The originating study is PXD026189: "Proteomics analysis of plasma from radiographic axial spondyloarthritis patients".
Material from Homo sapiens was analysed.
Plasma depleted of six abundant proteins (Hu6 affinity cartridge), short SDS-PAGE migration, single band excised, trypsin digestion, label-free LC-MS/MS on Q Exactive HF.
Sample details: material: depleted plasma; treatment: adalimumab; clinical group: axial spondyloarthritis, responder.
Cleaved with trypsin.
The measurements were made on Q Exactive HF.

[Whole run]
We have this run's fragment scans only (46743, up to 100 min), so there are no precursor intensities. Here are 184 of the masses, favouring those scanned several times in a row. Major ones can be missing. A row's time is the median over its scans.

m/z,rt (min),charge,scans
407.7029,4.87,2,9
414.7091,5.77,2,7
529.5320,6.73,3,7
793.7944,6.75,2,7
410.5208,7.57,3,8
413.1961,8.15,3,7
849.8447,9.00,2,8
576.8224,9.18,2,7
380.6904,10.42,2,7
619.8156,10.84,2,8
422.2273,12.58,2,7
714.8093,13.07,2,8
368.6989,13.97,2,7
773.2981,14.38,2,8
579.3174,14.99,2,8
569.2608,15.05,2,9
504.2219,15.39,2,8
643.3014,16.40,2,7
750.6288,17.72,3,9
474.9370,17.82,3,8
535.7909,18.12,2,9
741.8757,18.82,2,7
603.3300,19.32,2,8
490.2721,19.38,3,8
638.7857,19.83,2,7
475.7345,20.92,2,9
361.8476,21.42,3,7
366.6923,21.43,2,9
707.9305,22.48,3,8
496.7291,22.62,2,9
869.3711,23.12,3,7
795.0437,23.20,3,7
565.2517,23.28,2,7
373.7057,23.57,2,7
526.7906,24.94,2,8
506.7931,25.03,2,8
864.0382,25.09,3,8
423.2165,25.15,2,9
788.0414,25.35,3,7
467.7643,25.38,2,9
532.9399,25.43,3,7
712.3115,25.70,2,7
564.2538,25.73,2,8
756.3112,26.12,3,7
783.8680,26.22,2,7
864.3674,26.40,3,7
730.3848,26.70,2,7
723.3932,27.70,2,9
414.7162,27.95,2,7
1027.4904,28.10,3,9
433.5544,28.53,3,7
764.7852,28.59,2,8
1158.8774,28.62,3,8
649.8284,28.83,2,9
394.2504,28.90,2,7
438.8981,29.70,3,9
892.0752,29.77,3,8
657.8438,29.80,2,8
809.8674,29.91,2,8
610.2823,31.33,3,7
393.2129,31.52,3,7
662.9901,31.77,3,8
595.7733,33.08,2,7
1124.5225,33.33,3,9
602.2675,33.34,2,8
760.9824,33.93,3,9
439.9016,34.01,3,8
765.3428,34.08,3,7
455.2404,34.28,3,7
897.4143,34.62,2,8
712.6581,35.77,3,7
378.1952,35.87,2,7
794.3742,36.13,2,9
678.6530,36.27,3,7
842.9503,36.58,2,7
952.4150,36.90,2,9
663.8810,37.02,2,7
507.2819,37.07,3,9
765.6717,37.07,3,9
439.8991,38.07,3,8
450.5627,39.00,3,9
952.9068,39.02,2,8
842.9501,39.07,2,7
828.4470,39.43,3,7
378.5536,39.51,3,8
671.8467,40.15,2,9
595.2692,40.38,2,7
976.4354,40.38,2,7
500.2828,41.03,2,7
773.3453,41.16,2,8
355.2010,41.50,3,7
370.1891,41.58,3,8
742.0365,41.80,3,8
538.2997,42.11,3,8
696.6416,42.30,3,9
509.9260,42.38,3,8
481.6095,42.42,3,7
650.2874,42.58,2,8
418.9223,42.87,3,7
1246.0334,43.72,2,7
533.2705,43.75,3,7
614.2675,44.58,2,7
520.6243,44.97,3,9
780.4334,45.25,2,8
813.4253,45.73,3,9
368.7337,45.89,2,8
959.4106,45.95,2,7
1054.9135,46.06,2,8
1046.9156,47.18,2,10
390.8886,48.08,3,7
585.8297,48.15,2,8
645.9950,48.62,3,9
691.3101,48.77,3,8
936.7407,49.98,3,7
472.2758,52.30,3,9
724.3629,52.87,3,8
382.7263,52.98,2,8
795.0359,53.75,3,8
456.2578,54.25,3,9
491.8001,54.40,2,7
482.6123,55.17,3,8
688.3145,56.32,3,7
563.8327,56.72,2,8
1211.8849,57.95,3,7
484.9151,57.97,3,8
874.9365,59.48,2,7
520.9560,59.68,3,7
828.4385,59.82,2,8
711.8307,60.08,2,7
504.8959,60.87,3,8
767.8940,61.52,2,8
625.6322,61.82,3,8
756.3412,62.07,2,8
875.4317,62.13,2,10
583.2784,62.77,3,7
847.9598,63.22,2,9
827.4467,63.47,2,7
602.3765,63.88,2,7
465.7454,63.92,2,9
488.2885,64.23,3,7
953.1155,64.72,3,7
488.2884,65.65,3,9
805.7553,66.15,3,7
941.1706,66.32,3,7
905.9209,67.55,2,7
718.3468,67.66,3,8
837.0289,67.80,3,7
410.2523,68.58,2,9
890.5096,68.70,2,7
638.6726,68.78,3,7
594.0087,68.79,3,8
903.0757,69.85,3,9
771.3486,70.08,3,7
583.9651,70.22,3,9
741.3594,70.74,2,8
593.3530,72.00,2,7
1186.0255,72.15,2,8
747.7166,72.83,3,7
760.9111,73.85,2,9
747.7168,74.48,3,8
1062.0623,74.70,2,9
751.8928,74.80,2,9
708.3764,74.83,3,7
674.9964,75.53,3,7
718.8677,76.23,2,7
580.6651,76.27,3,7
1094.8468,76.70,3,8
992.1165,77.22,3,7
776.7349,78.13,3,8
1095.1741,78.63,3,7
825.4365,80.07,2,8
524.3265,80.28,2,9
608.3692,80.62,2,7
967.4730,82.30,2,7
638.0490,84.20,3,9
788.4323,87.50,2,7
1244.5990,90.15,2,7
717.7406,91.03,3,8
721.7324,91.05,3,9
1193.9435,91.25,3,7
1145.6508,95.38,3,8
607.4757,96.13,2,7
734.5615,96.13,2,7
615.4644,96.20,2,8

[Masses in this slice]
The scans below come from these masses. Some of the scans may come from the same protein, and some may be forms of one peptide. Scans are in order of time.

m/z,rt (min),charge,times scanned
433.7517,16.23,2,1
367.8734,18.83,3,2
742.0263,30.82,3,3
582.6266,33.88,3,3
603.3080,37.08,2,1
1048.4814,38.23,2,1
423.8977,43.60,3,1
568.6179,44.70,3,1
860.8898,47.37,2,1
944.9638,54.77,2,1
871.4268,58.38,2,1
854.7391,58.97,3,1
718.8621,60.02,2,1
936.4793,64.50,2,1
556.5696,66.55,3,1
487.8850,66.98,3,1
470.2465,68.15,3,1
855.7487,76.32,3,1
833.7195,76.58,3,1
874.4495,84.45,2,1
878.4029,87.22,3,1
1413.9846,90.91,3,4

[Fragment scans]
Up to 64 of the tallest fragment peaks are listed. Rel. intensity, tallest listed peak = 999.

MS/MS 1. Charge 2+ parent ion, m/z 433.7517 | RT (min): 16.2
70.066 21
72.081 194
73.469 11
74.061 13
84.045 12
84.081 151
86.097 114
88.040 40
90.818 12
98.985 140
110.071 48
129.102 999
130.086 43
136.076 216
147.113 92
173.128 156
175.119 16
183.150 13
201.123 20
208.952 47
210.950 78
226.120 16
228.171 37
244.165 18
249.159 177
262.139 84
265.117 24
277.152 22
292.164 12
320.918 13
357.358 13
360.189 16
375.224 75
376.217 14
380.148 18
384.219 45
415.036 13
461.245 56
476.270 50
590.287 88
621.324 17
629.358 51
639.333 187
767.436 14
Explained peaks:
| m/z | ion |
|---|---|
| 147.113 | y1 |
| 262.139 | y2 |
| 375.224 | y3 |
| 476.270 | y4 |
| 639.333 | y5 |
| 767.436 | y6 |
| 384.219 | y6(2+) |
| 228.171 | b2 |
| 129.102 | y1-H2O |
| 130.086 | y1-NH3 |
| 621.324 | y5-H2O |
| 72.081 | immonium V |
| 74.061 | immonium T |
| 84.081 | immonium K-NH3 |
| 86.097 | immonium L/I |
| 136.076 | immonium Y |
Top candidate: VKYTLN[+0.9840]K, probability 0.99
From: Apolipoprotein B-100 (APOB, P04114)

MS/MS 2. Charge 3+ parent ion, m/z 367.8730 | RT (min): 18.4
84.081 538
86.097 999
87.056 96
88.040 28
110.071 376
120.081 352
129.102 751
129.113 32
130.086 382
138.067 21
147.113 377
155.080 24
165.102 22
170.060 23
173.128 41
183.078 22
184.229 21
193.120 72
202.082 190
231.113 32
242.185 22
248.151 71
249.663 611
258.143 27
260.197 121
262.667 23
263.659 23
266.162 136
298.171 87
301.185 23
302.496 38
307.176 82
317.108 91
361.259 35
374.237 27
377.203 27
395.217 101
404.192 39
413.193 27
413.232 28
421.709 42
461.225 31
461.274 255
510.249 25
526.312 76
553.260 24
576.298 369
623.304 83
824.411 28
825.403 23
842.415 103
Explained peaks:
| m/z | ion |
|---|---|
| 147.113 | y1 |
| 260.197 | y2 |
| 374.237 | y3 |
| 461.274 | y4 |
| 576.298 | y5 |
| 266.162 | b2 |
| 413.232 | b3 |
| 526.312 | b4 |
| 263.659 | b4(2+) |
| 842.415 | b7 |
| 421.709 | b7(2+) |
| 129.102 | y1-H2O |
| 130.086 | y1-NH3 |
| 242.185 | y2-H2O |
| 248.151 | b2-H2O |
| 395.217 | b3-H2O |
| 824.411 | b7-H2O |
| 825.403 | b7-NH3 |
| 413.193 | b7-NH3(2+) |
| 202.082 | internal SN |
| 317.108 | internal DSN |
| 84.081 | immonium K-NH3 |
| 86.097 | immonium L/I |
| 87.056 | immonium N |
| 88.040 | immonium D |
| 110.071 | immonium H |
| 120.081 | immonium F |
Top candidate: HKFLDSNIK, probability 0.99
From: Apolipoprotein B-100 (APOB, P04114)

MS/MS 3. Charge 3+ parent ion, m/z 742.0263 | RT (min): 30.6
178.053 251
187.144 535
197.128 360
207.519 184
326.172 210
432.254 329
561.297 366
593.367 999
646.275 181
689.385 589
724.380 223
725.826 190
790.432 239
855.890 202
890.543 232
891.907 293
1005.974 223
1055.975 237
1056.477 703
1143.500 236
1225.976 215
Explained peaks:
| m/z | ion |
|---|---|
| 432.254 | y3 |
| 561.297 | y4 |
| 689.385 | y5 |
| 790.432 | y6 |
| 1056.477 | y8 |
| 1143.500 | y9 |
| 725.826 | y12(2+) |
| 855.890 | y14(2+) |
| 1055.975 | y18(2+) |
| 197.128 | b2-H2O |
| 326.172 | b3-H2O |
| 187.144 | a2 |
Top candidate: ITEVALM[+15.9949]GHLSC[+47.9847]DTKEERK, probability 0.85
From: Apolipoprotein B-100 (APOB, P04114)

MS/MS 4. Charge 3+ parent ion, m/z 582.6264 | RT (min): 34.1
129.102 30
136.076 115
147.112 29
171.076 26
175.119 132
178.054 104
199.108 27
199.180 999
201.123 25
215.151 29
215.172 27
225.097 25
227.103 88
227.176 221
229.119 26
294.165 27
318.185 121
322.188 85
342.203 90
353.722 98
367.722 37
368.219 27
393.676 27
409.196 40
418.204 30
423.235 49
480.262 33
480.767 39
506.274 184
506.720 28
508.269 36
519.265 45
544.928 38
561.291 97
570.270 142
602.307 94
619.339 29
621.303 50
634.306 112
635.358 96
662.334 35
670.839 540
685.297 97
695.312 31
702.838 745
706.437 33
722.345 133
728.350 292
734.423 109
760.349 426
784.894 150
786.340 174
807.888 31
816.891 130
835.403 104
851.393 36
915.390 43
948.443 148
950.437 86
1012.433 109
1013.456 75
Explained peaks:
| m/z | ion |
|---|---|
| 175.119 | y1 |
| 322.188 | y2 |
| 423.235 | y3 |
| 570.270 | y4 |
| 685.297 | y5 |
| 786.340 | y6 |
| 393.676 | y6(2+) |
| 915.390 | y7 |
| 1012.433 | y8 |
| 506.720 | y8(2+) |
| 634.306 | y10(2+) |
| 702.838 | y11(2+) |
| 760.349 | y12(2+) |
| 816.891 | y13(2+) |
| 544.928 | y13(3+) |
| 227.176 | b2 |
| 342.203 | b3 |
| 635.358 | b5 |
| 318.185 | b5(2+) |
| 734.423 | b6 |
| 367.722 | b6(2+) |
| 480.767 | b8(2+) |
| 506.274 | y4-CH4SO |
| 621.303 | y5-CH4SO |
| 722.345 | y6-CH4SO |
| 851.393 | y7-CH4SO |
| 948.443 | y8-CH4SO |
| 602.307 | y10-CH4SO(2+) |
| 670.839 | y11-CH4SO(2+) |
| 728.350 | y12-CH4SO(2+) |
| 784.894 | y13-CH4SO(2+) |
| 807.888 | y13-H2O(2+) |
| 199.180 | a2 |
| 706.437 | a6 |
| 561.291 | parent-CH4SO(3+) |
| 199.108 | internal PQ[+0.9840]-CO |
| 201.123 | internal LD-CO |
| 227.103 | internal PQ[+0.9840] |
| 229.119 | internal LD |
| 294.165 | internal HR |
| 409.196 | internal DHR |
Top candidate: LLDHRVPQ[+0.9840]TDM[+15.9949]TFR, probability 0.99
From: Apolipoprotein B-100 (APOB, P04114)

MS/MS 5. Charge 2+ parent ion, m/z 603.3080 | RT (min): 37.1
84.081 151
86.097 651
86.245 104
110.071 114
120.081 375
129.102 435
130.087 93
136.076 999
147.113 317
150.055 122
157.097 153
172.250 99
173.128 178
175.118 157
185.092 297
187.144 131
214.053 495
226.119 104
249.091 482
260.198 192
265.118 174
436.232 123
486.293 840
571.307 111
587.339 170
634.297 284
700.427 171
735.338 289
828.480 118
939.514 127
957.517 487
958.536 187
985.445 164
Explained peaks:
| m/z | ion |
|---|---|
| 147.113 | y1 |
| 260.198 | y2 |
| 486.293 | y4 |
| 587.339 | y5 |
| 700.427 | y6 |
| 828.480 | y7 |
| 957.517 | y8 |
| 249.091 | b2 |
| 129.102 | y1-H2O |
| 130.087 | y1-NH3 |
| 939.514 | y8-H2O |
| 185.092 | b2-CH4SO |
| 571.307 | parent-CH4SO(2+) |
| 84.081 | immonium K-NH3 |
| 86.097 | immonium L/I |
Top candidate: TM[+15.9949]EQLTPELK, probability 0.99
From: Apolipoprotein B-100 (APOB, P04114)

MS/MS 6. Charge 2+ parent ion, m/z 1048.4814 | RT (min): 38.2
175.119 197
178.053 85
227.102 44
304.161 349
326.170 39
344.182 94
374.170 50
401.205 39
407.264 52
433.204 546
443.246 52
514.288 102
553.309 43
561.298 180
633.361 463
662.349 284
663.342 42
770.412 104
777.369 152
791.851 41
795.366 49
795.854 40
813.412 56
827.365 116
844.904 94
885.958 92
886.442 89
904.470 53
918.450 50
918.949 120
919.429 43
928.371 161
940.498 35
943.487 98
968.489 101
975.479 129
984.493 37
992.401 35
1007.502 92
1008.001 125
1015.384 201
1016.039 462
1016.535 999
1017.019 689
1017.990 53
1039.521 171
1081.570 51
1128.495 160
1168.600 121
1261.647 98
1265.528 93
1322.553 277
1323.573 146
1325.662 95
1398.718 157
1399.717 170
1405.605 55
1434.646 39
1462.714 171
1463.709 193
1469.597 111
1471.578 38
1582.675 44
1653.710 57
Compared with scan 3, the neutral mass is about 128.11 Da lighter. Moved by the same mass, divided by the ion's charge: scan 3's y8 to 928.371 (y7 here), y9 to 1015.384 (y8 here), y14(2+) to 791.851 (y13(2+) here).
Explained peaks:
| m/z | ion |
|---|---|
| 175.119 | y1 |
| 304.161 | y2 |
| 433.204 | y3 |
| 561.298 | y4 |
| 662.349 | y5 |
| 777.369 | y6 |
| 928.371 | y7 |
| 1015.384 | y8 |
| 1128.495 | y9 |
| 1265.528 | y10 |
| 1322.553 | y11 |
| 1469.597 | y12 |
| 1582.675 | y13 |
| 791.851 | y13(2+) |
| 1653.710 | y14 |
| 827.365 | y14(2+) |
| 344.182 | b3 |
| 443.246 | b4 |
| 514.288 | b5 |
| 968.489 | b9 |
| 1081.570 | b10 |
| 1168.600 | b11 |
| 1434.646 | b13 |
| 1405.605 | y12-CH4SO |
| 795.366 | y14-CH4SO(2+) |
| 326.170 | b3-H2O |
| 813.412 | b8-H2O |
| 401.205 | internal TEVA |
Top candidate: ITEVALM[+15.9949]GHLSC[+47.9847]DTKEER, probability 0.90
From: Apolipoprotein B-100 (APOB, P04114)

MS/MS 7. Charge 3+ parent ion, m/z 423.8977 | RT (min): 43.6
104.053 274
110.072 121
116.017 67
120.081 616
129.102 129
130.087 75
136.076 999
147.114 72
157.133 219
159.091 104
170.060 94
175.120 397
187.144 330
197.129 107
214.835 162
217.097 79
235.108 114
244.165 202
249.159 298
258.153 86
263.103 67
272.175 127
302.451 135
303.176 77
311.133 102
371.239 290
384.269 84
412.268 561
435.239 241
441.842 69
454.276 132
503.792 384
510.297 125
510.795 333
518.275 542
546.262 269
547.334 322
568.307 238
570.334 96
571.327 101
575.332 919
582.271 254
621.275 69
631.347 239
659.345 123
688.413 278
Explained peaks:
| m/z | ion |
|---|---|
| 175.120 | y1 |
| 435.239 | y3 |
| 582.271 | y4 |
| 412.268 | b4 |
| 575.332 | b5 |
| 688.413 | b6 |
| 371.239 | y3-CH4SO |
| 518.275 | y4-CH4SO |
| 547.334 | a5 |
| 104.053 | immonium M |
| 136.076 | immonium Y |
Top candidate: RLAAYLM[+15.9949]LM[+15.9949]R, probability 0.95
From: Apolipoprotein B-100 (APOB, P04114)

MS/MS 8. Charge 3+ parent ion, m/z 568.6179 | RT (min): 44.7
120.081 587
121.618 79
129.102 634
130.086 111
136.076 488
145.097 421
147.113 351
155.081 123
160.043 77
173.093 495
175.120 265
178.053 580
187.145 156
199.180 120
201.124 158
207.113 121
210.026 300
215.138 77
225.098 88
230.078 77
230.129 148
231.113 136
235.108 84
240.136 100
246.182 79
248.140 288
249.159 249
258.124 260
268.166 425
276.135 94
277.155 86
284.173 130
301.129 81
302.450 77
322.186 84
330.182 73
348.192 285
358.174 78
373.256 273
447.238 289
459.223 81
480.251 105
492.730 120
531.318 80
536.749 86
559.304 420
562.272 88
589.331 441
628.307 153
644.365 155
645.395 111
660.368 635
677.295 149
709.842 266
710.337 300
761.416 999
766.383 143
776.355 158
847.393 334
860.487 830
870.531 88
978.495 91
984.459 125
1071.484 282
Explained peaks:
| m/z | ion |
|---|---|
| 147.113 | y1 |
| 284.173 | y2 |
| 447.238 | y3 |
| 562.272 | y4 |
| 677.295 | y5 |
| 776.355 | y6 |
| 847.393 | y7 |
| 984.459 | y8 |
| 492.730 | y8(2+) |
| 1071.484 | y9 |
| 628.307 | y11(2+) |
| 709.842 | y12(2+) |
| 766.383 | y13(2+) |
| 173.093 | b2 |
| 129.102 | y1-H2O |
| 130.086 | y1-NH3 |
| 155.081 | b2-H2O |
| 268.166 | b3-H2O |
| 145.097 | a2 |
| 348.192 | internal LYA |
| 136.076 | immonium Y |
| 710.337 | y12(2+) isotope |
Top candidate: ATLYALSHAVN[+0.9840]N[+0.9840]YHK, probability 0.99
From: Apolipoprotein B-100 (APOB, P04114)

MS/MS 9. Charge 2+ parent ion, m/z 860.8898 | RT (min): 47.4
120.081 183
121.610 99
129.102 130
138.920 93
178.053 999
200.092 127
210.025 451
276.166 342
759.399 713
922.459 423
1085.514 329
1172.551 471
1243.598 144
Explained peaks:
| m/z | ion |
|---|---|
| 276.166 | y2 |
| 759.399 | y7 |
| 922.459 | y8 |
| 1085.514 | y9 |
| 1172.551 | y10 |
| 1243.598 | y11 |
Top candidate: SSTDSASYYPLTGDTR, probability 0.90
From: Apolipoprotein B-100 (APOB, P04114)

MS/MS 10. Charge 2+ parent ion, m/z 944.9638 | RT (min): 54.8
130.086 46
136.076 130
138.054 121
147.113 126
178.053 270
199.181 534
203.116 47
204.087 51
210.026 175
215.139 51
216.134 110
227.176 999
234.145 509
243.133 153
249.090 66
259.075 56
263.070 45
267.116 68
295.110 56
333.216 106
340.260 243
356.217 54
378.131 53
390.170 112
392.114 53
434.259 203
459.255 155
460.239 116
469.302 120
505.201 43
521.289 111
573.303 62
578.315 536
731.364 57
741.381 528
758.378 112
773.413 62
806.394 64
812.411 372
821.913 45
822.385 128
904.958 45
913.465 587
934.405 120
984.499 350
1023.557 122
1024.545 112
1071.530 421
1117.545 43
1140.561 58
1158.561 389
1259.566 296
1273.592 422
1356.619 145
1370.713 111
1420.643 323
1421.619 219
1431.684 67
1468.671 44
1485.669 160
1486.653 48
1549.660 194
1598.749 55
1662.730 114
Explained peaks:
| m/z | ion |
|---|---|
| 147.113 | y1 |
| 234.145 | y2 |
| 333.216 | y3 |
| 434.259 | y4 |
| 521.289 | y5 |
| 578.315 | y6 |
| 741.381 | y7 |
| 812.411 | y8 |
| 913.465 | y9 |
| 984.499 | y10 |
| 1071.530 | y11 |
| 1158.561 | y12 |
| 1273.592 | y13 |
| 1420.643 | y14 |
| 1549.660 | y15 |
| 1662.730 | y16 |
| 227.176 | b2 |
| 340.260 | b3 |
| 469.302 | b4 |
| 731.364 | b6 |
| 130.086 | y1-NH3 |
| 216.134 | y2-H2O |
| 1140.561 | y12-H2O |
| 1356.619 | y14-CH4SO |
| 1485.669 | y15-CH4SO |
| 1598.749 | y16-CH4SO |
| 199.181 | a2 |
| 215.139 | internal LQ[+0.9840]-CO |
| 243.133 | internal LQ[+0.9840] |
| 263.070 | internal M[+15.9949]D |
| 356.217 | internal LLQ[+0.9840] |
| 390.170 | internal LQ[+0.9840]M[+15.9949] |
| 392.114 | internal Q[+0.9840]M[+15.9949]D |
| 136.076 | immonium Y |
Top candidate: LLLQ[+0.9840]M[+15.9949]DSSATAYGSTVSK, probability 0.99
From: Apolipoprotein B-100 (APOB, P04114)

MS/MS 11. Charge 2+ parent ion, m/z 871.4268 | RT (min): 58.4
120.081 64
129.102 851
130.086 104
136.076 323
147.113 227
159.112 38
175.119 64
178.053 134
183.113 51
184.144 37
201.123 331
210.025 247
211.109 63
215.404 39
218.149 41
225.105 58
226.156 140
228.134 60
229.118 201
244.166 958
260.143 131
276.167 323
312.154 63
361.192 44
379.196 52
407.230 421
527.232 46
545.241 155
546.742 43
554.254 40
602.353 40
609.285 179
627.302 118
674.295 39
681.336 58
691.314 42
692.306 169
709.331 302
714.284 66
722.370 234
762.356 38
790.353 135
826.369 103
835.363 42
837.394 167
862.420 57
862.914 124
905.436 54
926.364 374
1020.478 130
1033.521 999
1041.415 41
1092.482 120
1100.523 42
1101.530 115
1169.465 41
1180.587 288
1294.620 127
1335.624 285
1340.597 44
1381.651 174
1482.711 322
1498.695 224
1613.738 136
Explained peaks:
| m/z | ion |
|---|---|
| 147.113 | y1 |
| 244.166 | y2 |
| 407.230 | y3 |
| 609.285 | y5 |
| 722.370 | y6 |
| 837.394 | y7 |
| 1033.521 | y9 |
| 1180.587 | y10 |
| 1294.620 | y11 |
| 1381.651 | y12 |
| 1482.711 | y13 |
| 1613.738 | y14 |
| 260.143 | b2 |
| 361.192 | b3 |
| 709.331 | b6 |
| 1020.478 | b9 |
| 1335.624 | b12 |
| 1498.695 | b13 |
| 129.102 | y1-H2O |
| 130.086 | y1-NH3 |
| 226.156 | y2-H2O |
| 545.241 | b5-NH3 |
| 691.314 | b6-H2O |
| 692.306 | b6-NH3 |
| 681.336 | a6 |
| 862.420 | parent-H2O(2+) |
| 862.914 | parent-NH3(2+) |
| 183.113 | internal LS-H2O |
| 201.123 | internal LS |
| 229.118 | internal DL |
| 312.154 | internal PVD |
| 627.302 | internal PVDLSD |
| 120.081 | immonium F |
| 136.076 | immonium Y |
Top candidate: KMTSNFPVDLSDYPK, probability 0.99
From: Apolipoprotein B-100 (APOB, P04114)

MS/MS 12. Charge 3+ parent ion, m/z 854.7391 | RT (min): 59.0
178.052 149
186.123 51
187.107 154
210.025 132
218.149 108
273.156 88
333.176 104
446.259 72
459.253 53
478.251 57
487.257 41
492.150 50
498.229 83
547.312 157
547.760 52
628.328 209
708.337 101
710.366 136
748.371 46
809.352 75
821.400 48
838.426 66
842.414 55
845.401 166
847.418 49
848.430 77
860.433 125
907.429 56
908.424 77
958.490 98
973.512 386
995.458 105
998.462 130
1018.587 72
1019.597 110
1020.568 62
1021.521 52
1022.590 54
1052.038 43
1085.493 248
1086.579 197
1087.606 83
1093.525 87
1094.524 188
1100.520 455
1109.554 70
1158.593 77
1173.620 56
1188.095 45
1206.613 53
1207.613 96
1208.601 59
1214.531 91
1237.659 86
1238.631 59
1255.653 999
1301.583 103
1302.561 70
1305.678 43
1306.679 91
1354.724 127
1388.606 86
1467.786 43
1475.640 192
Explained peaks:
| m/z | ion |
|---|---|
| 218.149 | y2 |
| 333.176 | y3 |
| 446.259 | y4 |
| 547.312 | y5 |
| 710.366 | y6 |
| 838.426 | y7 |
| 998.462 | y8 |
| 1085.493 | y9 |
| 1214.531 | y10 |
| 1301.583 | y11 |
| 1388.606 | y12 |
| 1475.640 | y13 |
| 860.433 | b8 |
| 973.512 | b9 |
| 487.257 | b9(2+) |
| 1086.579 | b10 |
| 1173.620 | b11 |
| 821.400 | y7-NH3 |
| 842.414 | b8-H2O |
| 478.251 | b9-H2O(2+) |
Top candidate: GM[+15.9949]TRPLSTLISSSQ[+0.9840]SC[+57.0215]QYTLDAK at M+1, probability 0.90
From: Apolipoprotein B-100 (APOB, P04114)

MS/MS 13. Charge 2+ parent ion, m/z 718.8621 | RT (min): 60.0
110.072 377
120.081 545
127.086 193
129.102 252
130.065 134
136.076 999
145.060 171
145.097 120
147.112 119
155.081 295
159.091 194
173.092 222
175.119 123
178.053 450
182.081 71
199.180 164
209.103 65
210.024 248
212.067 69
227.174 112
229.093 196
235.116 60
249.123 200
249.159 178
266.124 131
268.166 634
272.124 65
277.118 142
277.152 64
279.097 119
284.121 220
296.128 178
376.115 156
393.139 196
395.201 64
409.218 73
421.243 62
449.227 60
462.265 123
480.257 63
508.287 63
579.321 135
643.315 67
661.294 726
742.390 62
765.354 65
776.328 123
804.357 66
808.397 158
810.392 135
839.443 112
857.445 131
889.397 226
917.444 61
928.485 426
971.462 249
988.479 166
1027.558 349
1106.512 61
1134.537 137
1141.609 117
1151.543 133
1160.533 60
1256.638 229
Explained peaks:
| m/z | ion |
|---|---|
| 182.081 | y1 |
| 296.128 | y2 |
| 804.357 | y7 |
| 917.444 | y8 |
| 988.479 | y9 |
| 1151.543 | y10 |
| 173.092 | b2 |
| 857.445 | b8 |
| 928.485 | b9 |
| 1027.558 | b10 |
| 1141.609 | b11 |
| 279.097 | y2-NH3 |
| 393.139 | y3-NH3 |
| 971.462 | y9-NH3 |
| 155.081 | b2-H2O |
| 268.166 | b3-H2O |
| 839.443 | b8-H2O |
| 145.097 | a2 |
| 209.103 | internal HA |
| 229.093 | internal NN |
| 249.159 | internal LY-CO |
| 277.152 | internal LY |
| 395.201 | internal SHAV |
| 409.218 | internal ALSH |
| 110.072 | immonium H |
| 136.076 | immonium Y |
Top candidate: ATLYALSHAVNNY, probability 0.99
From: Apolipoprotein B-100 (APOB, P04114)

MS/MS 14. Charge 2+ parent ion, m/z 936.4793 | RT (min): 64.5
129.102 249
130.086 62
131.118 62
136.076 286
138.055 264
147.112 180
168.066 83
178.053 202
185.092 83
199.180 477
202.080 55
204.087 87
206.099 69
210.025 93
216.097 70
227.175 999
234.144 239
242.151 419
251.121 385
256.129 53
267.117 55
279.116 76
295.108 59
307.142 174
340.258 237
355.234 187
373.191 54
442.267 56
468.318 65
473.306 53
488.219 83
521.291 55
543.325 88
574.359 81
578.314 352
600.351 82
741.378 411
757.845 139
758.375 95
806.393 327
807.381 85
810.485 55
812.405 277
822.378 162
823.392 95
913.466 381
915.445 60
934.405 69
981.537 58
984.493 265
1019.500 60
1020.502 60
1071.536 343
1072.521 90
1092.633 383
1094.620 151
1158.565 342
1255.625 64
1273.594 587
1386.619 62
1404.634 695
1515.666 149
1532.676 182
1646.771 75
Against scan 10, the neutral mass is about 16.97 Da lighter. The peaks in common include that scan's y6, y7, y8, y9, y10, y11, y12 and y13. Shifted by that mass: scan 10's y15 to 1532.676.
Explained peaks:
| m/z | ion |
|---|---|
| 147.112 | y1 |
| 234.144 | y2 |
| 521.291 | y5 |
| 578.314 | y6 |
| 741.378 | y7 |
| 812.405 | y8 |
| 913.466 | y9 |
| 984.493 | y10 |
| 1071.536 | y11 |
| 1158.565 | y12 |
| 1273.594 | y13 |
| 1404.634 | y14 |
| 1532.676 | y15 |
| 823.392 | y16(2+) |
| 227.175 | b2 |
| 340.258 | b3 |
| 468.318 | b4 |
| 129.102 | y1-H2O |
| 130.086 | y1-NH3 |
| 1386.619 | y14-H2O |
| 1515.666 | y15-NH3 |
| 757.845 | y15-H2O(2+) |
| 199.180 | a2 |
| 242.151 | internal LQ |
| 355.234 | internal LLQ |
| 373.191 | internal LQM |
| 488.219 | internal LQMD |
| 136.076 | immonium Y |
Top candidate: LLLQMDSSATAYGSTVSK, probability 0.99
From: Apolipoprotein B-100 (APOB, P04114)

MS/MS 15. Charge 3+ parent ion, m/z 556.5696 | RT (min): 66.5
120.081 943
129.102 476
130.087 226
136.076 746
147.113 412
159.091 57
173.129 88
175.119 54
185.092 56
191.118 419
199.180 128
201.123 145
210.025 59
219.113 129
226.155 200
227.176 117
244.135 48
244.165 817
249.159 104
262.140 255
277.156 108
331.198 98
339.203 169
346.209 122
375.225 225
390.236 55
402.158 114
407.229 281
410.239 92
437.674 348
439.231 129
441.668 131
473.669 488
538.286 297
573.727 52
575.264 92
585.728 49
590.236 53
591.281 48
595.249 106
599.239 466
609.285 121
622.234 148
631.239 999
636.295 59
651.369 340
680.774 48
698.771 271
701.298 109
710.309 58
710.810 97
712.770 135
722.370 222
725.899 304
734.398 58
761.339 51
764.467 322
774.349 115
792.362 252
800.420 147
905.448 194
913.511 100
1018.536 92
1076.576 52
Explained peaks:
| m/z | ion |
|---|---|
| 147.113 | y1 |
| 244.165 | y2 |
| 407.229 | y3 |
| 609.285 | y5 |
| 722.370 | y6 |
| 710.309 | y12(2+) |
| 129.102 | y1-H2O |
| 130.087 | y1-NH3 |
| 226.155 | y2-H2O |
| 591.281 | y5-H2O |
| 701.298 | y12-H2O(2+) |
| 185.092 | b2-CH4SO |
| 120.081 | immonium F |
| 136.076 | immonium Y |
| 710.810 | y12(2+) isotope |
Top candidate: M[+15.9949]TSNFPVDLSDYPK and a calcium ion in place of two protons (+37.947 Da), position not fixed by the fragments, probability 0.40
From: Apolipoprotein B-100 (APOB, P04114), if the peptide is right

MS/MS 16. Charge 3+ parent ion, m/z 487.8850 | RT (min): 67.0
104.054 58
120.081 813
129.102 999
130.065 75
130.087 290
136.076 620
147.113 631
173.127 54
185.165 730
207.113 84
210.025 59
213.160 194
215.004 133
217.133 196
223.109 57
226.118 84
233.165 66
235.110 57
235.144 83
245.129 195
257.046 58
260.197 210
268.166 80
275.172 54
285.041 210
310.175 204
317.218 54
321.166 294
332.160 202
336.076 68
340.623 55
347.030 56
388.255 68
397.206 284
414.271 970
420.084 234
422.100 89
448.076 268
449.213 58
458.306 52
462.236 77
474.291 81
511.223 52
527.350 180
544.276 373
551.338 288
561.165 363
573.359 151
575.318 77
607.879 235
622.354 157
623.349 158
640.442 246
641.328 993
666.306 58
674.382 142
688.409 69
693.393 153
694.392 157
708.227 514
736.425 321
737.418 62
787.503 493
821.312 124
Explained peaks:
| m/z | ion |
|---|---|
| 147.113 | y1 |
| 310.175 | y2 |
| 397.206 | y3 |
| 544.276 | y4 |
| 641.328 | y5 |
| 321.166 | y5(2+) |
| 448.076 | b3 |
| 561.165 | b4 |
| 708.227 | b5 |
| 821.312 | b6 |
| 129.102 | y1-H2O |
| 130.087 | y1-NH3 |
| 420.084 | a3 |
| 217.133 | internal PF-CO |
| 245.129 | internal PF |
| 332.160 | internal PFS |
| 120.081 | immonium F |
| 136.076 | immonium Y |
Top candidate: EQHLFLPFSYK with an iron(III) ion in place of three protons (+52.911 Da) (unlocalised), probability 0.90
From: Apolipoprotein B-100 (APOB, P04114)

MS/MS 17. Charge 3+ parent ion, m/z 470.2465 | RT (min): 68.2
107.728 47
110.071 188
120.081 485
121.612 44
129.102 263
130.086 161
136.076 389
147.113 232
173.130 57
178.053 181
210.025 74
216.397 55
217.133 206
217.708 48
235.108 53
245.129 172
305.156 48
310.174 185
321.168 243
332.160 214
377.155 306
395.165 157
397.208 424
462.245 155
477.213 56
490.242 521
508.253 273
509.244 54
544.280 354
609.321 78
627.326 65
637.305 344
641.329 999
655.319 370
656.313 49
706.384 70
Compared with scan 16, this peptide measures about 52.92 Da lighter. The peaks in common include scan 16's y1, y2, y3, y4, y5 and y5(2+). Moved by the same mass: scan 16's b3 to 395.165, b4 to 508.253, b5 to 655.319.
Explained peaks:
| m/z | ion |
|---|---|
| 147.113 | y1 |
| 310.174 | y2 |
| 397.208 | y3 |
| 544.280 | y4 |
| 641.329 | y5 |
| 321.168 | y5(2+) |
| 395.165 | b3 |
| 508.253 | b4 |
| 655.319 | b5 |
| 129.102 | y1-H2O |
| 130.086 | y1-NH3 |
| 377.155 | b3-H2O |
| 490.242 | b4-H2O |
| 637.305 | b5-H2O |
| 627.326 | a5 |
| 217.133 | internal PF-CO |
| 235.108 | internal FS |
| 245.129 | internal PF |
| 332.160 | internal PFS |
| 110.071 | immonium H |
| 120.081 | immonium F |
| 136.076 | immonium Y |
Top candidate: EQHLFLPFSYK, probability 0.99
From: Apolipoprotein B-100 (APOB, P04114)

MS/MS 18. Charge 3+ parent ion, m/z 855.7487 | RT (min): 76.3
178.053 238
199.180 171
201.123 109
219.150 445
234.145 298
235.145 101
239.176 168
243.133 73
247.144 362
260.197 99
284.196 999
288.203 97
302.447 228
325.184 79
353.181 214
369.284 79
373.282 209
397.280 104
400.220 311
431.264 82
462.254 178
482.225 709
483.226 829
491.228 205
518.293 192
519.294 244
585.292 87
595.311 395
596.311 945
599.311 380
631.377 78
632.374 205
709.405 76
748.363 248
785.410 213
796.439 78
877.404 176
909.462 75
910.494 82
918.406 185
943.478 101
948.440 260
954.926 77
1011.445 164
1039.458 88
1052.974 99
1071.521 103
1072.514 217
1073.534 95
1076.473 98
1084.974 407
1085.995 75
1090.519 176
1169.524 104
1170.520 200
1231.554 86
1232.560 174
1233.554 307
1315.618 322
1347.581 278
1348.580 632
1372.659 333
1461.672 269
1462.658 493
Explained peaks:
| m/z | ion |
|---|---|
| 234.145 | y2 |
| 462.254 | y4 |
| 599.311 | y5 |
| 785.410 | y7 |
| 943.478 | y9 |
| 1090.519 | y10 |
| 1315.618 | y12 |
| 1372.659 | y13 |
| 918.406 | y17(2+) |
| 1011.445 | y19(2+) |
| 1084.974 | y20(2+) |
| 284.196 | b3 |
| 397.280 | b4 |
| 1072.514 | y10-H2O |
| 1052.974 | y20-CH4SO(2+) |
| 1076.473 | y20-NH3(2+) |
| 369.284 | a4 |
Top candidate: GLLIFDASSSW[+15.9949]GPQM[+15.9949]SASVHLDSK, probability 0.70
From: Apolipoprotein B-100 (APOB, P04114), if the peptide is right

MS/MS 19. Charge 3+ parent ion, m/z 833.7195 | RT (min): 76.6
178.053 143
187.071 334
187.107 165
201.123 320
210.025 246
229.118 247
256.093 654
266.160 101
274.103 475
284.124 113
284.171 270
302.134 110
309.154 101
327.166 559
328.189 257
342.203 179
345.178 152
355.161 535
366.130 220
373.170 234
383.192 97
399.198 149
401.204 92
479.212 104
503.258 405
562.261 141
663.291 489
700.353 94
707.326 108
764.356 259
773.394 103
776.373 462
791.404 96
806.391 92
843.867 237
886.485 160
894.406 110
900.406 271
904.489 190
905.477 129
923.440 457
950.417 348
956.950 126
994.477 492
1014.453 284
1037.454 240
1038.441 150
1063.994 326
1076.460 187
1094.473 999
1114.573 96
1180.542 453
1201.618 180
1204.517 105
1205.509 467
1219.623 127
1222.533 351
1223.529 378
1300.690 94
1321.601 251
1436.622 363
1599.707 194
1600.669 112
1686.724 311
Explained peaks:
| m/z | ion |
|---|---|
| 284.171 | y2 |
| 399.198 | y3 |
| 562.261 | y4 |
| 764.356 | y6 |
| 950.417 | y8 |
| 1037.454 | y9 |
| 1094.473 | y10 |
| 1222.533 | y11 |
| 1321.601 | y12 |
| 1436.622 | y13 |
| 1686.724 | y15 |
| 843.867 | y15(2+) |
| 900.406 | y16(2+) |
| 956.950 | y17(2+) |
| 1014.453 | y18(2+) |
| 1063.994 | y19(2+) |
| 187.071 | b2 |
| 274.103 | b3 |
| 373.170 | b4 |
| 700.353 | b7 |
| 266.160 | y2-H2O |
| 1076.460 | y10-H2O |
| 1204.517 | y11-H2O |
| 1205.509 | y11-NH3 |
| 256.093 | b3-H2O |
| 355.161 | b4-H2O |
| 345.178 | a4 |
| 187.107 | internal SV |
| 201.123 | internal LS |
| 229.118 | internal DL |
| 284.124 | internal DSV-H2O |
| 302.134 | internal DSV |
| 328.189 | internal VDL |
| 342.203 | internal DLL |
| 366.130 | internal SYN[+0.9840] |
| 401.204 | internal DSVV |
| 479.212 | internal LSYN[+0.9840] |
| 1223.529 | y11 isotope |
Top candidate: ADSVVDLLSYN[+0.9840]VQGSGETTYDHK, probability 0.98
From: Apolipoprotein B-100 (APOB, P04114)

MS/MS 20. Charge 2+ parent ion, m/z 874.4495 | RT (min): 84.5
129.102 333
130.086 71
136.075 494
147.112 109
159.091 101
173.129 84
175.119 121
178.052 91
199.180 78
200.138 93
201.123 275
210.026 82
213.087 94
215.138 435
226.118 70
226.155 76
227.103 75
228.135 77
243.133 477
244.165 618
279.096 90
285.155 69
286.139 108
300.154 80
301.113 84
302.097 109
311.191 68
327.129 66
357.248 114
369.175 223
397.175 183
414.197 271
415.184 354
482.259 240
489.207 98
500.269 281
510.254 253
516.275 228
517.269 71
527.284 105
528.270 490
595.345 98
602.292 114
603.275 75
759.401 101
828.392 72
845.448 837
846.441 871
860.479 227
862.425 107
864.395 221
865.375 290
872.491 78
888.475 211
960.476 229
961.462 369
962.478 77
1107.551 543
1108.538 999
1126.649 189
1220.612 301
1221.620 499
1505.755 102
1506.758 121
Explained peaks:
| m/z | ion |
|---|---|
| 147.112 | y1 |
| 244.165 | y2 |
| 357.248 | y3 |
| 845.448 | y7 |
| 960.476 | y8 |
| 1107.551 | y9 |
| 1505.755 | y13 |
| 243.133 | b2 |
| 300.154 | b3 |
| 415.184 | b4 |
| 528.270 | b5 |
| 129.102 | y1-H2O |
| 130.086 | y1-NH3 |
| 226.155 | y2-H2O |
| 397.175 | b4-H2O |
| 510.254 | b5-H2O |
| 215.138 | a2 |
| 500.269 | a5 |
| 213.087 | internal DP |
| 286.139 | internal GN[+0.9840]L |
| 302.097 | internal EGN[+0.9840] |
| 327.129 | internal DPN |
| 489.207 | internal PNNY |
| 602.292 | internal PNNYL |
| 136.075 | immonium Y |
| 1506.758 | y13 isotope |
Top candidate: IEGN[+0.9840]LIFDPNNYLPK, probability 0.40; alternatively IEGNLIFDPN[+0.9840]NYLPK, probability 0.25; alternatively IEGNLIFDPNN[+0.9840]YLPK, probability 0.25
From: Apolipoprotein B-100 (APOB, P04114)

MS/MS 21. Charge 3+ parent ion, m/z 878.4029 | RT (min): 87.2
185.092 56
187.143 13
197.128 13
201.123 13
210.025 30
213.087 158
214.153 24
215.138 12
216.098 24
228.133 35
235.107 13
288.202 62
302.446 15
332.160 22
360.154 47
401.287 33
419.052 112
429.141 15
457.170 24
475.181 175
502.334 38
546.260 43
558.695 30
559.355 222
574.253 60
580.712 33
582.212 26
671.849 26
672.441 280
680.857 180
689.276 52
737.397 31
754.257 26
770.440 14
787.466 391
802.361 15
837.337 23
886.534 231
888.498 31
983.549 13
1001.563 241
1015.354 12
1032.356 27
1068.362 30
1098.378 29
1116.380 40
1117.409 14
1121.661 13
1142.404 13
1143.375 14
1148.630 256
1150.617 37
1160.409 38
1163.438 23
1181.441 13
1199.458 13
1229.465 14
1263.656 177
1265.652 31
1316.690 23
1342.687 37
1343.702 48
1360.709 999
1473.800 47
Explained peaks:
| m/z | ion |
|---|---|
| 288.202 | y2 |
| 401.287 | y3 |
| 502.334 | y4 |
| 559.355 | y5 |
| 672.441 | y6 |
| 787.466 | y7 |
| 886.534 | y8 |
| 1001.563 | y9 |
| 1148.630 | y10 |
| 1263.656 | y11 |
| 1360.709 | y12 |
| 680.857 | y12(2+) |
| 1473.800 | y13 |
| 737.397 | y13(2+) |
| 216.098 | b2 |
| 1032.356 | b9 |
| 1160.409 | b10 |
| 770.440 | y7-NH3 |
| 983.549 | y9-H2O |
| 1342.687 | y12-H2O |
| 671.849 | y12-H2O(2+) |
| 1142.404 | b10-H2O |
| 1143.375 | b10-NH3 |
| 185.092 | internal PD-CO |
| 187.143 | internal TL-CO |
| 197.128 | internal TL-H2O |
| 201.123 | internal LS |
| 213.087 | internal PD |
| 215.138 | internal TL |
| 228.133 | internal VQ |
| 360.154 | internal PDF |
| 475.181 | internal PDFD |
| 574.253 | internal PDFDV |
| 689.276 | internal PDFDVD |
| 1343.702 | y12-H2O isotope |
Top candidate: QSM[+15.9949]TLSSEVQIPDFDVDLGTILR with an iron(III) ion in place of three protons (+52.911 Da) (unlocalised), probability 0.90
From: Apolipoprotein B-100 (APOB, P04114)

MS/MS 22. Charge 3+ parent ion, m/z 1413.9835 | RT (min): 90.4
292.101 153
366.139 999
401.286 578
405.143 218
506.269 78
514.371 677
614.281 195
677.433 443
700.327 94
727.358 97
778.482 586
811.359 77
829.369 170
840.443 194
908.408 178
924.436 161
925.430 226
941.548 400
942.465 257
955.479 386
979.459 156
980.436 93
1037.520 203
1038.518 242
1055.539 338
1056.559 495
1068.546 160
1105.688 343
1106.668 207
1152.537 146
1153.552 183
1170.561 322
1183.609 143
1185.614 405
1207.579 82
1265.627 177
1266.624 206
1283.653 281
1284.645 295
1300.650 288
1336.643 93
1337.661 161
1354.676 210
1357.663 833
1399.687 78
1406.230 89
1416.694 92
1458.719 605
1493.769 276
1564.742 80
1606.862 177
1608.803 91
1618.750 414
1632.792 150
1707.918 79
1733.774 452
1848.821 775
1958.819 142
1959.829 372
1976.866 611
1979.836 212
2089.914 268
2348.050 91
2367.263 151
Explained peaks:
| m/z | ion |
|---|---|
| 401.286 | y3 |
| 514.371 | y4 |
| 677.433 | y5 |
| 778.482 | y6 |
| 941.548 | y7 |
| 1056.559 | y8 |
| 1185.614 | y9 |
| 1300.650 | y10 |
| 1357.663 | y11 |
| 1458.719 | y12 |
| 1618.750 | y13 |
| 1733.774 | y14 |
| 1848.821 | y15 |
| 1976.866 | y16 |
| 2089.914 | y17 |
| 700.327 | b7 |
| 829.369 | b8 |
| 942.465 | b9 |
| 1055.539 | b10 |
| 1170.561 | b11 |
| 1283.653 | b12 |
| 1354.676 | b13 |
| 1632.792 | b15 |
| 1958.819 | y16-H2O |
| 1959.829 | y16-NH3 |
| 980.436 | y16-NH3(2+) |
| 811.359 | b8-H2O |
| 924.436 | b9-H2O |
| 925.430 | b9-NH3 |
| 1037.520 | b10-H2O |
| 1038.518 | b10-NH3 |
| 1152.537 | b11-H2O |
| 1153.552 | b11-NH3 |
| 1265.627 | b12-H2O |
| 1266.624 | b12-NH3 |
| 1337.661 | b13-NH3 |
| 405.143 | internal M[+15.9949]EQ |
| 614.281 | internal PTGTQE |
Top candidate: TNPTGTQELLDIAN[+0.9840]YLM[+15.9949]EQIQDDC[+57.0215]TGDEDYTYLILR at M+1, probability 0.80; alternatively TNPTGTQELLDIANYLM[+15.9949]EQ[+0.9840]IQDDC[+57.0215]TGDEDYTYLILR at M+1, probability 0.10
From: Apolipoprotein B-100 (APOB, P04114)

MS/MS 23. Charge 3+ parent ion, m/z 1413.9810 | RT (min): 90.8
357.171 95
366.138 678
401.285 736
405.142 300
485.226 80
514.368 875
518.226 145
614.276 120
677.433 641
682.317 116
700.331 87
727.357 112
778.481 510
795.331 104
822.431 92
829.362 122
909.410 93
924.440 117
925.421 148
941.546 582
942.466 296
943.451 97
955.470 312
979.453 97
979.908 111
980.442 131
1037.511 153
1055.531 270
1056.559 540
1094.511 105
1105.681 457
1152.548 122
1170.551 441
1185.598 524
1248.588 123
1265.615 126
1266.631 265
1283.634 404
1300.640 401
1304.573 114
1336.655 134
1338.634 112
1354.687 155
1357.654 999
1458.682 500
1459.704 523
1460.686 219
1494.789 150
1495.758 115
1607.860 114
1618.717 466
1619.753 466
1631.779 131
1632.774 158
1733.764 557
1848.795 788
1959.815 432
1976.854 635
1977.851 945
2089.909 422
Explained peaks:
| m/z | ion |
|---|---|
| 401.285 | y3 |
| 514.368 | y4 |
| 677.433 | y5 |
| 778.481 | y6 |
| 941.546 | y7 |
| 1056.559 | y8 |
| 1185.598 | y9 |
| 1300.640 | y10 |
| 1357.654 | y11 |
| 1618.717 | y13 |
| 1733.764 | y14 |
| 1848.795 | y15 |
| 1976.854 | y16 |
| 2089.909 | y17 |
| 700.331 | b7 |
| 829.362 | b8 |
| 942.466 | b9 |
| 1055.531 | b10 |
| 1170.551 | b11 |
| 1283.634 | b12 |
| 1354.687 | b13 |
| 1632.774 | b15 |
| 1959.815 | y16-NH3 |
| 979.908 | y16-H2O(2+) |
| 682.317 | b7-H2O |
| 924.440 | b9-H2O |
| 925.421 | b9-NH3 |
| 1037.511 | b10-H2O |
| 1152.548 | b11-H2O |
| 1265.615 | b12-H2O |
| 1266.631 | b12-NH3 |
| 1336.655 | b13-H2O |
| 405.142 | internal M[+15.9949]EQ |
| 518.226 | internal LM[+15.9949]EQ |
| 614.276 | internal PTGTQE |
| 1977.851 | y16 isotope |
Top candidate: TNPTGTQELLDIAN[+0.9840]YLM[+15.9949]EQIQDDC[+57.0215]TGDEDYTYLILR at M+1, probability 0.60; alternatively TNPTGTQELLDIANYLM[+15.9949]EQ[+0.9840]IQDDC[+57.0215]TGDEDYTYLILR at M+1, probability 0.25
From: Apolipoprotein B-100 (APOB, P04114)

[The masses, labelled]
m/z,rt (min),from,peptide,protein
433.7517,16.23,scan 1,VKYTLN[+0.9840]K,APOB
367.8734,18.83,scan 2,HKFLDSNIK,APOB
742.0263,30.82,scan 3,ITEVALM[+15.9949]GHLSC[+47.9847]DTKEERK,APOB
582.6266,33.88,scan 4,LLDHRVPQ[+0.9840]TDM[+15.9949]TFR,APOB
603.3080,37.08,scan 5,TM[+15.9949]EQLTPELK,APOB
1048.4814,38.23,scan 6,ITEVALM[+15.9949]GHLSC[+47.9847]DTKEER,APOB
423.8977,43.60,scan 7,RLAAYLM[+15.9949]LM[+15.9949]R,APOB
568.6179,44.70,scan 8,ATLYALSHAVN[+0.9840]N[+0.9840]YHK,APOB
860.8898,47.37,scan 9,SSTDSASYYPLTGDTR,APOB
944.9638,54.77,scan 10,LLLQ[+0.9840]M[+15.9949]DSSATAYGSTVSK,APOB
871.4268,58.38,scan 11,KMTSNFPVDLSDYPK,APOB
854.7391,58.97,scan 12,GM[+15.9949]TRPLSTLISSSQ[+0.9840]SC[+57.0215]QYTLDAK at M+1,APOB
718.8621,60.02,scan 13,ATLYALSHAVNNY,APOB
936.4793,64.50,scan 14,LLLQMDSSATAYGSTVSK,APOB
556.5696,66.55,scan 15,"M[+15.9949]TSNFPVDLSDYPK, carrying a calcium ion in place of two protons (+37.947 Da) at an undetermined site (only a guess)","APOB, if the peptide is right"
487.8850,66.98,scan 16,EQHLFLPFSYK with an iron(III) ion in place of three protons (+52.911 Da) (unlocalised),APOB
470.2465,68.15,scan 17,EQHLFLPFSYK,APOB
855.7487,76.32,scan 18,GLLIFDASSSW[+15.9949]GPQM[+15.9949]SASVHLDSK (uncertain),"APOB, if the peptide is right"
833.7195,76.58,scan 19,ADSVVDLLSYN[+0.9840]VQGSGETTYDHK,APOB
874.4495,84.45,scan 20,IEGN[+0.9840]LIFDPNNYLPK (site uncertain),APOB
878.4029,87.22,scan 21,"QSM[+15.9949]TLSSEVQIPDFDVDLGTILR, carrying an iron(III) ion in place of three protons (+52.911 Da) at an undetermined site",APOB
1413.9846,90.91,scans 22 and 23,TNPTGTQELLDIAN[+0.9840]YLM[+15.9949]EQIQDDC[+57.0215]TGDEDYTYLILR at M+1 (uncertain),APOB

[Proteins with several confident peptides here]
- Scans 1, 2, 3, 4, 5, 6, 7, 8, 9, 10, 11, 12, 13, 14, 16, 17, 19, 20, 21, 22 and 23: 18 peptides of Apolipoprotein B-100 (APOB, P04114). These scans cover residues 230-252, 263-273, 440-490, 498-507, 558-567, 655-669, 985-1000, 1056-1078, 1101-1119, 1146-1163, 1188-1202, 1211-1224, 1285-1291, 1393-1415 and 1428-1436 of its 4563 residues. Scans 15 and 18 may belong here too.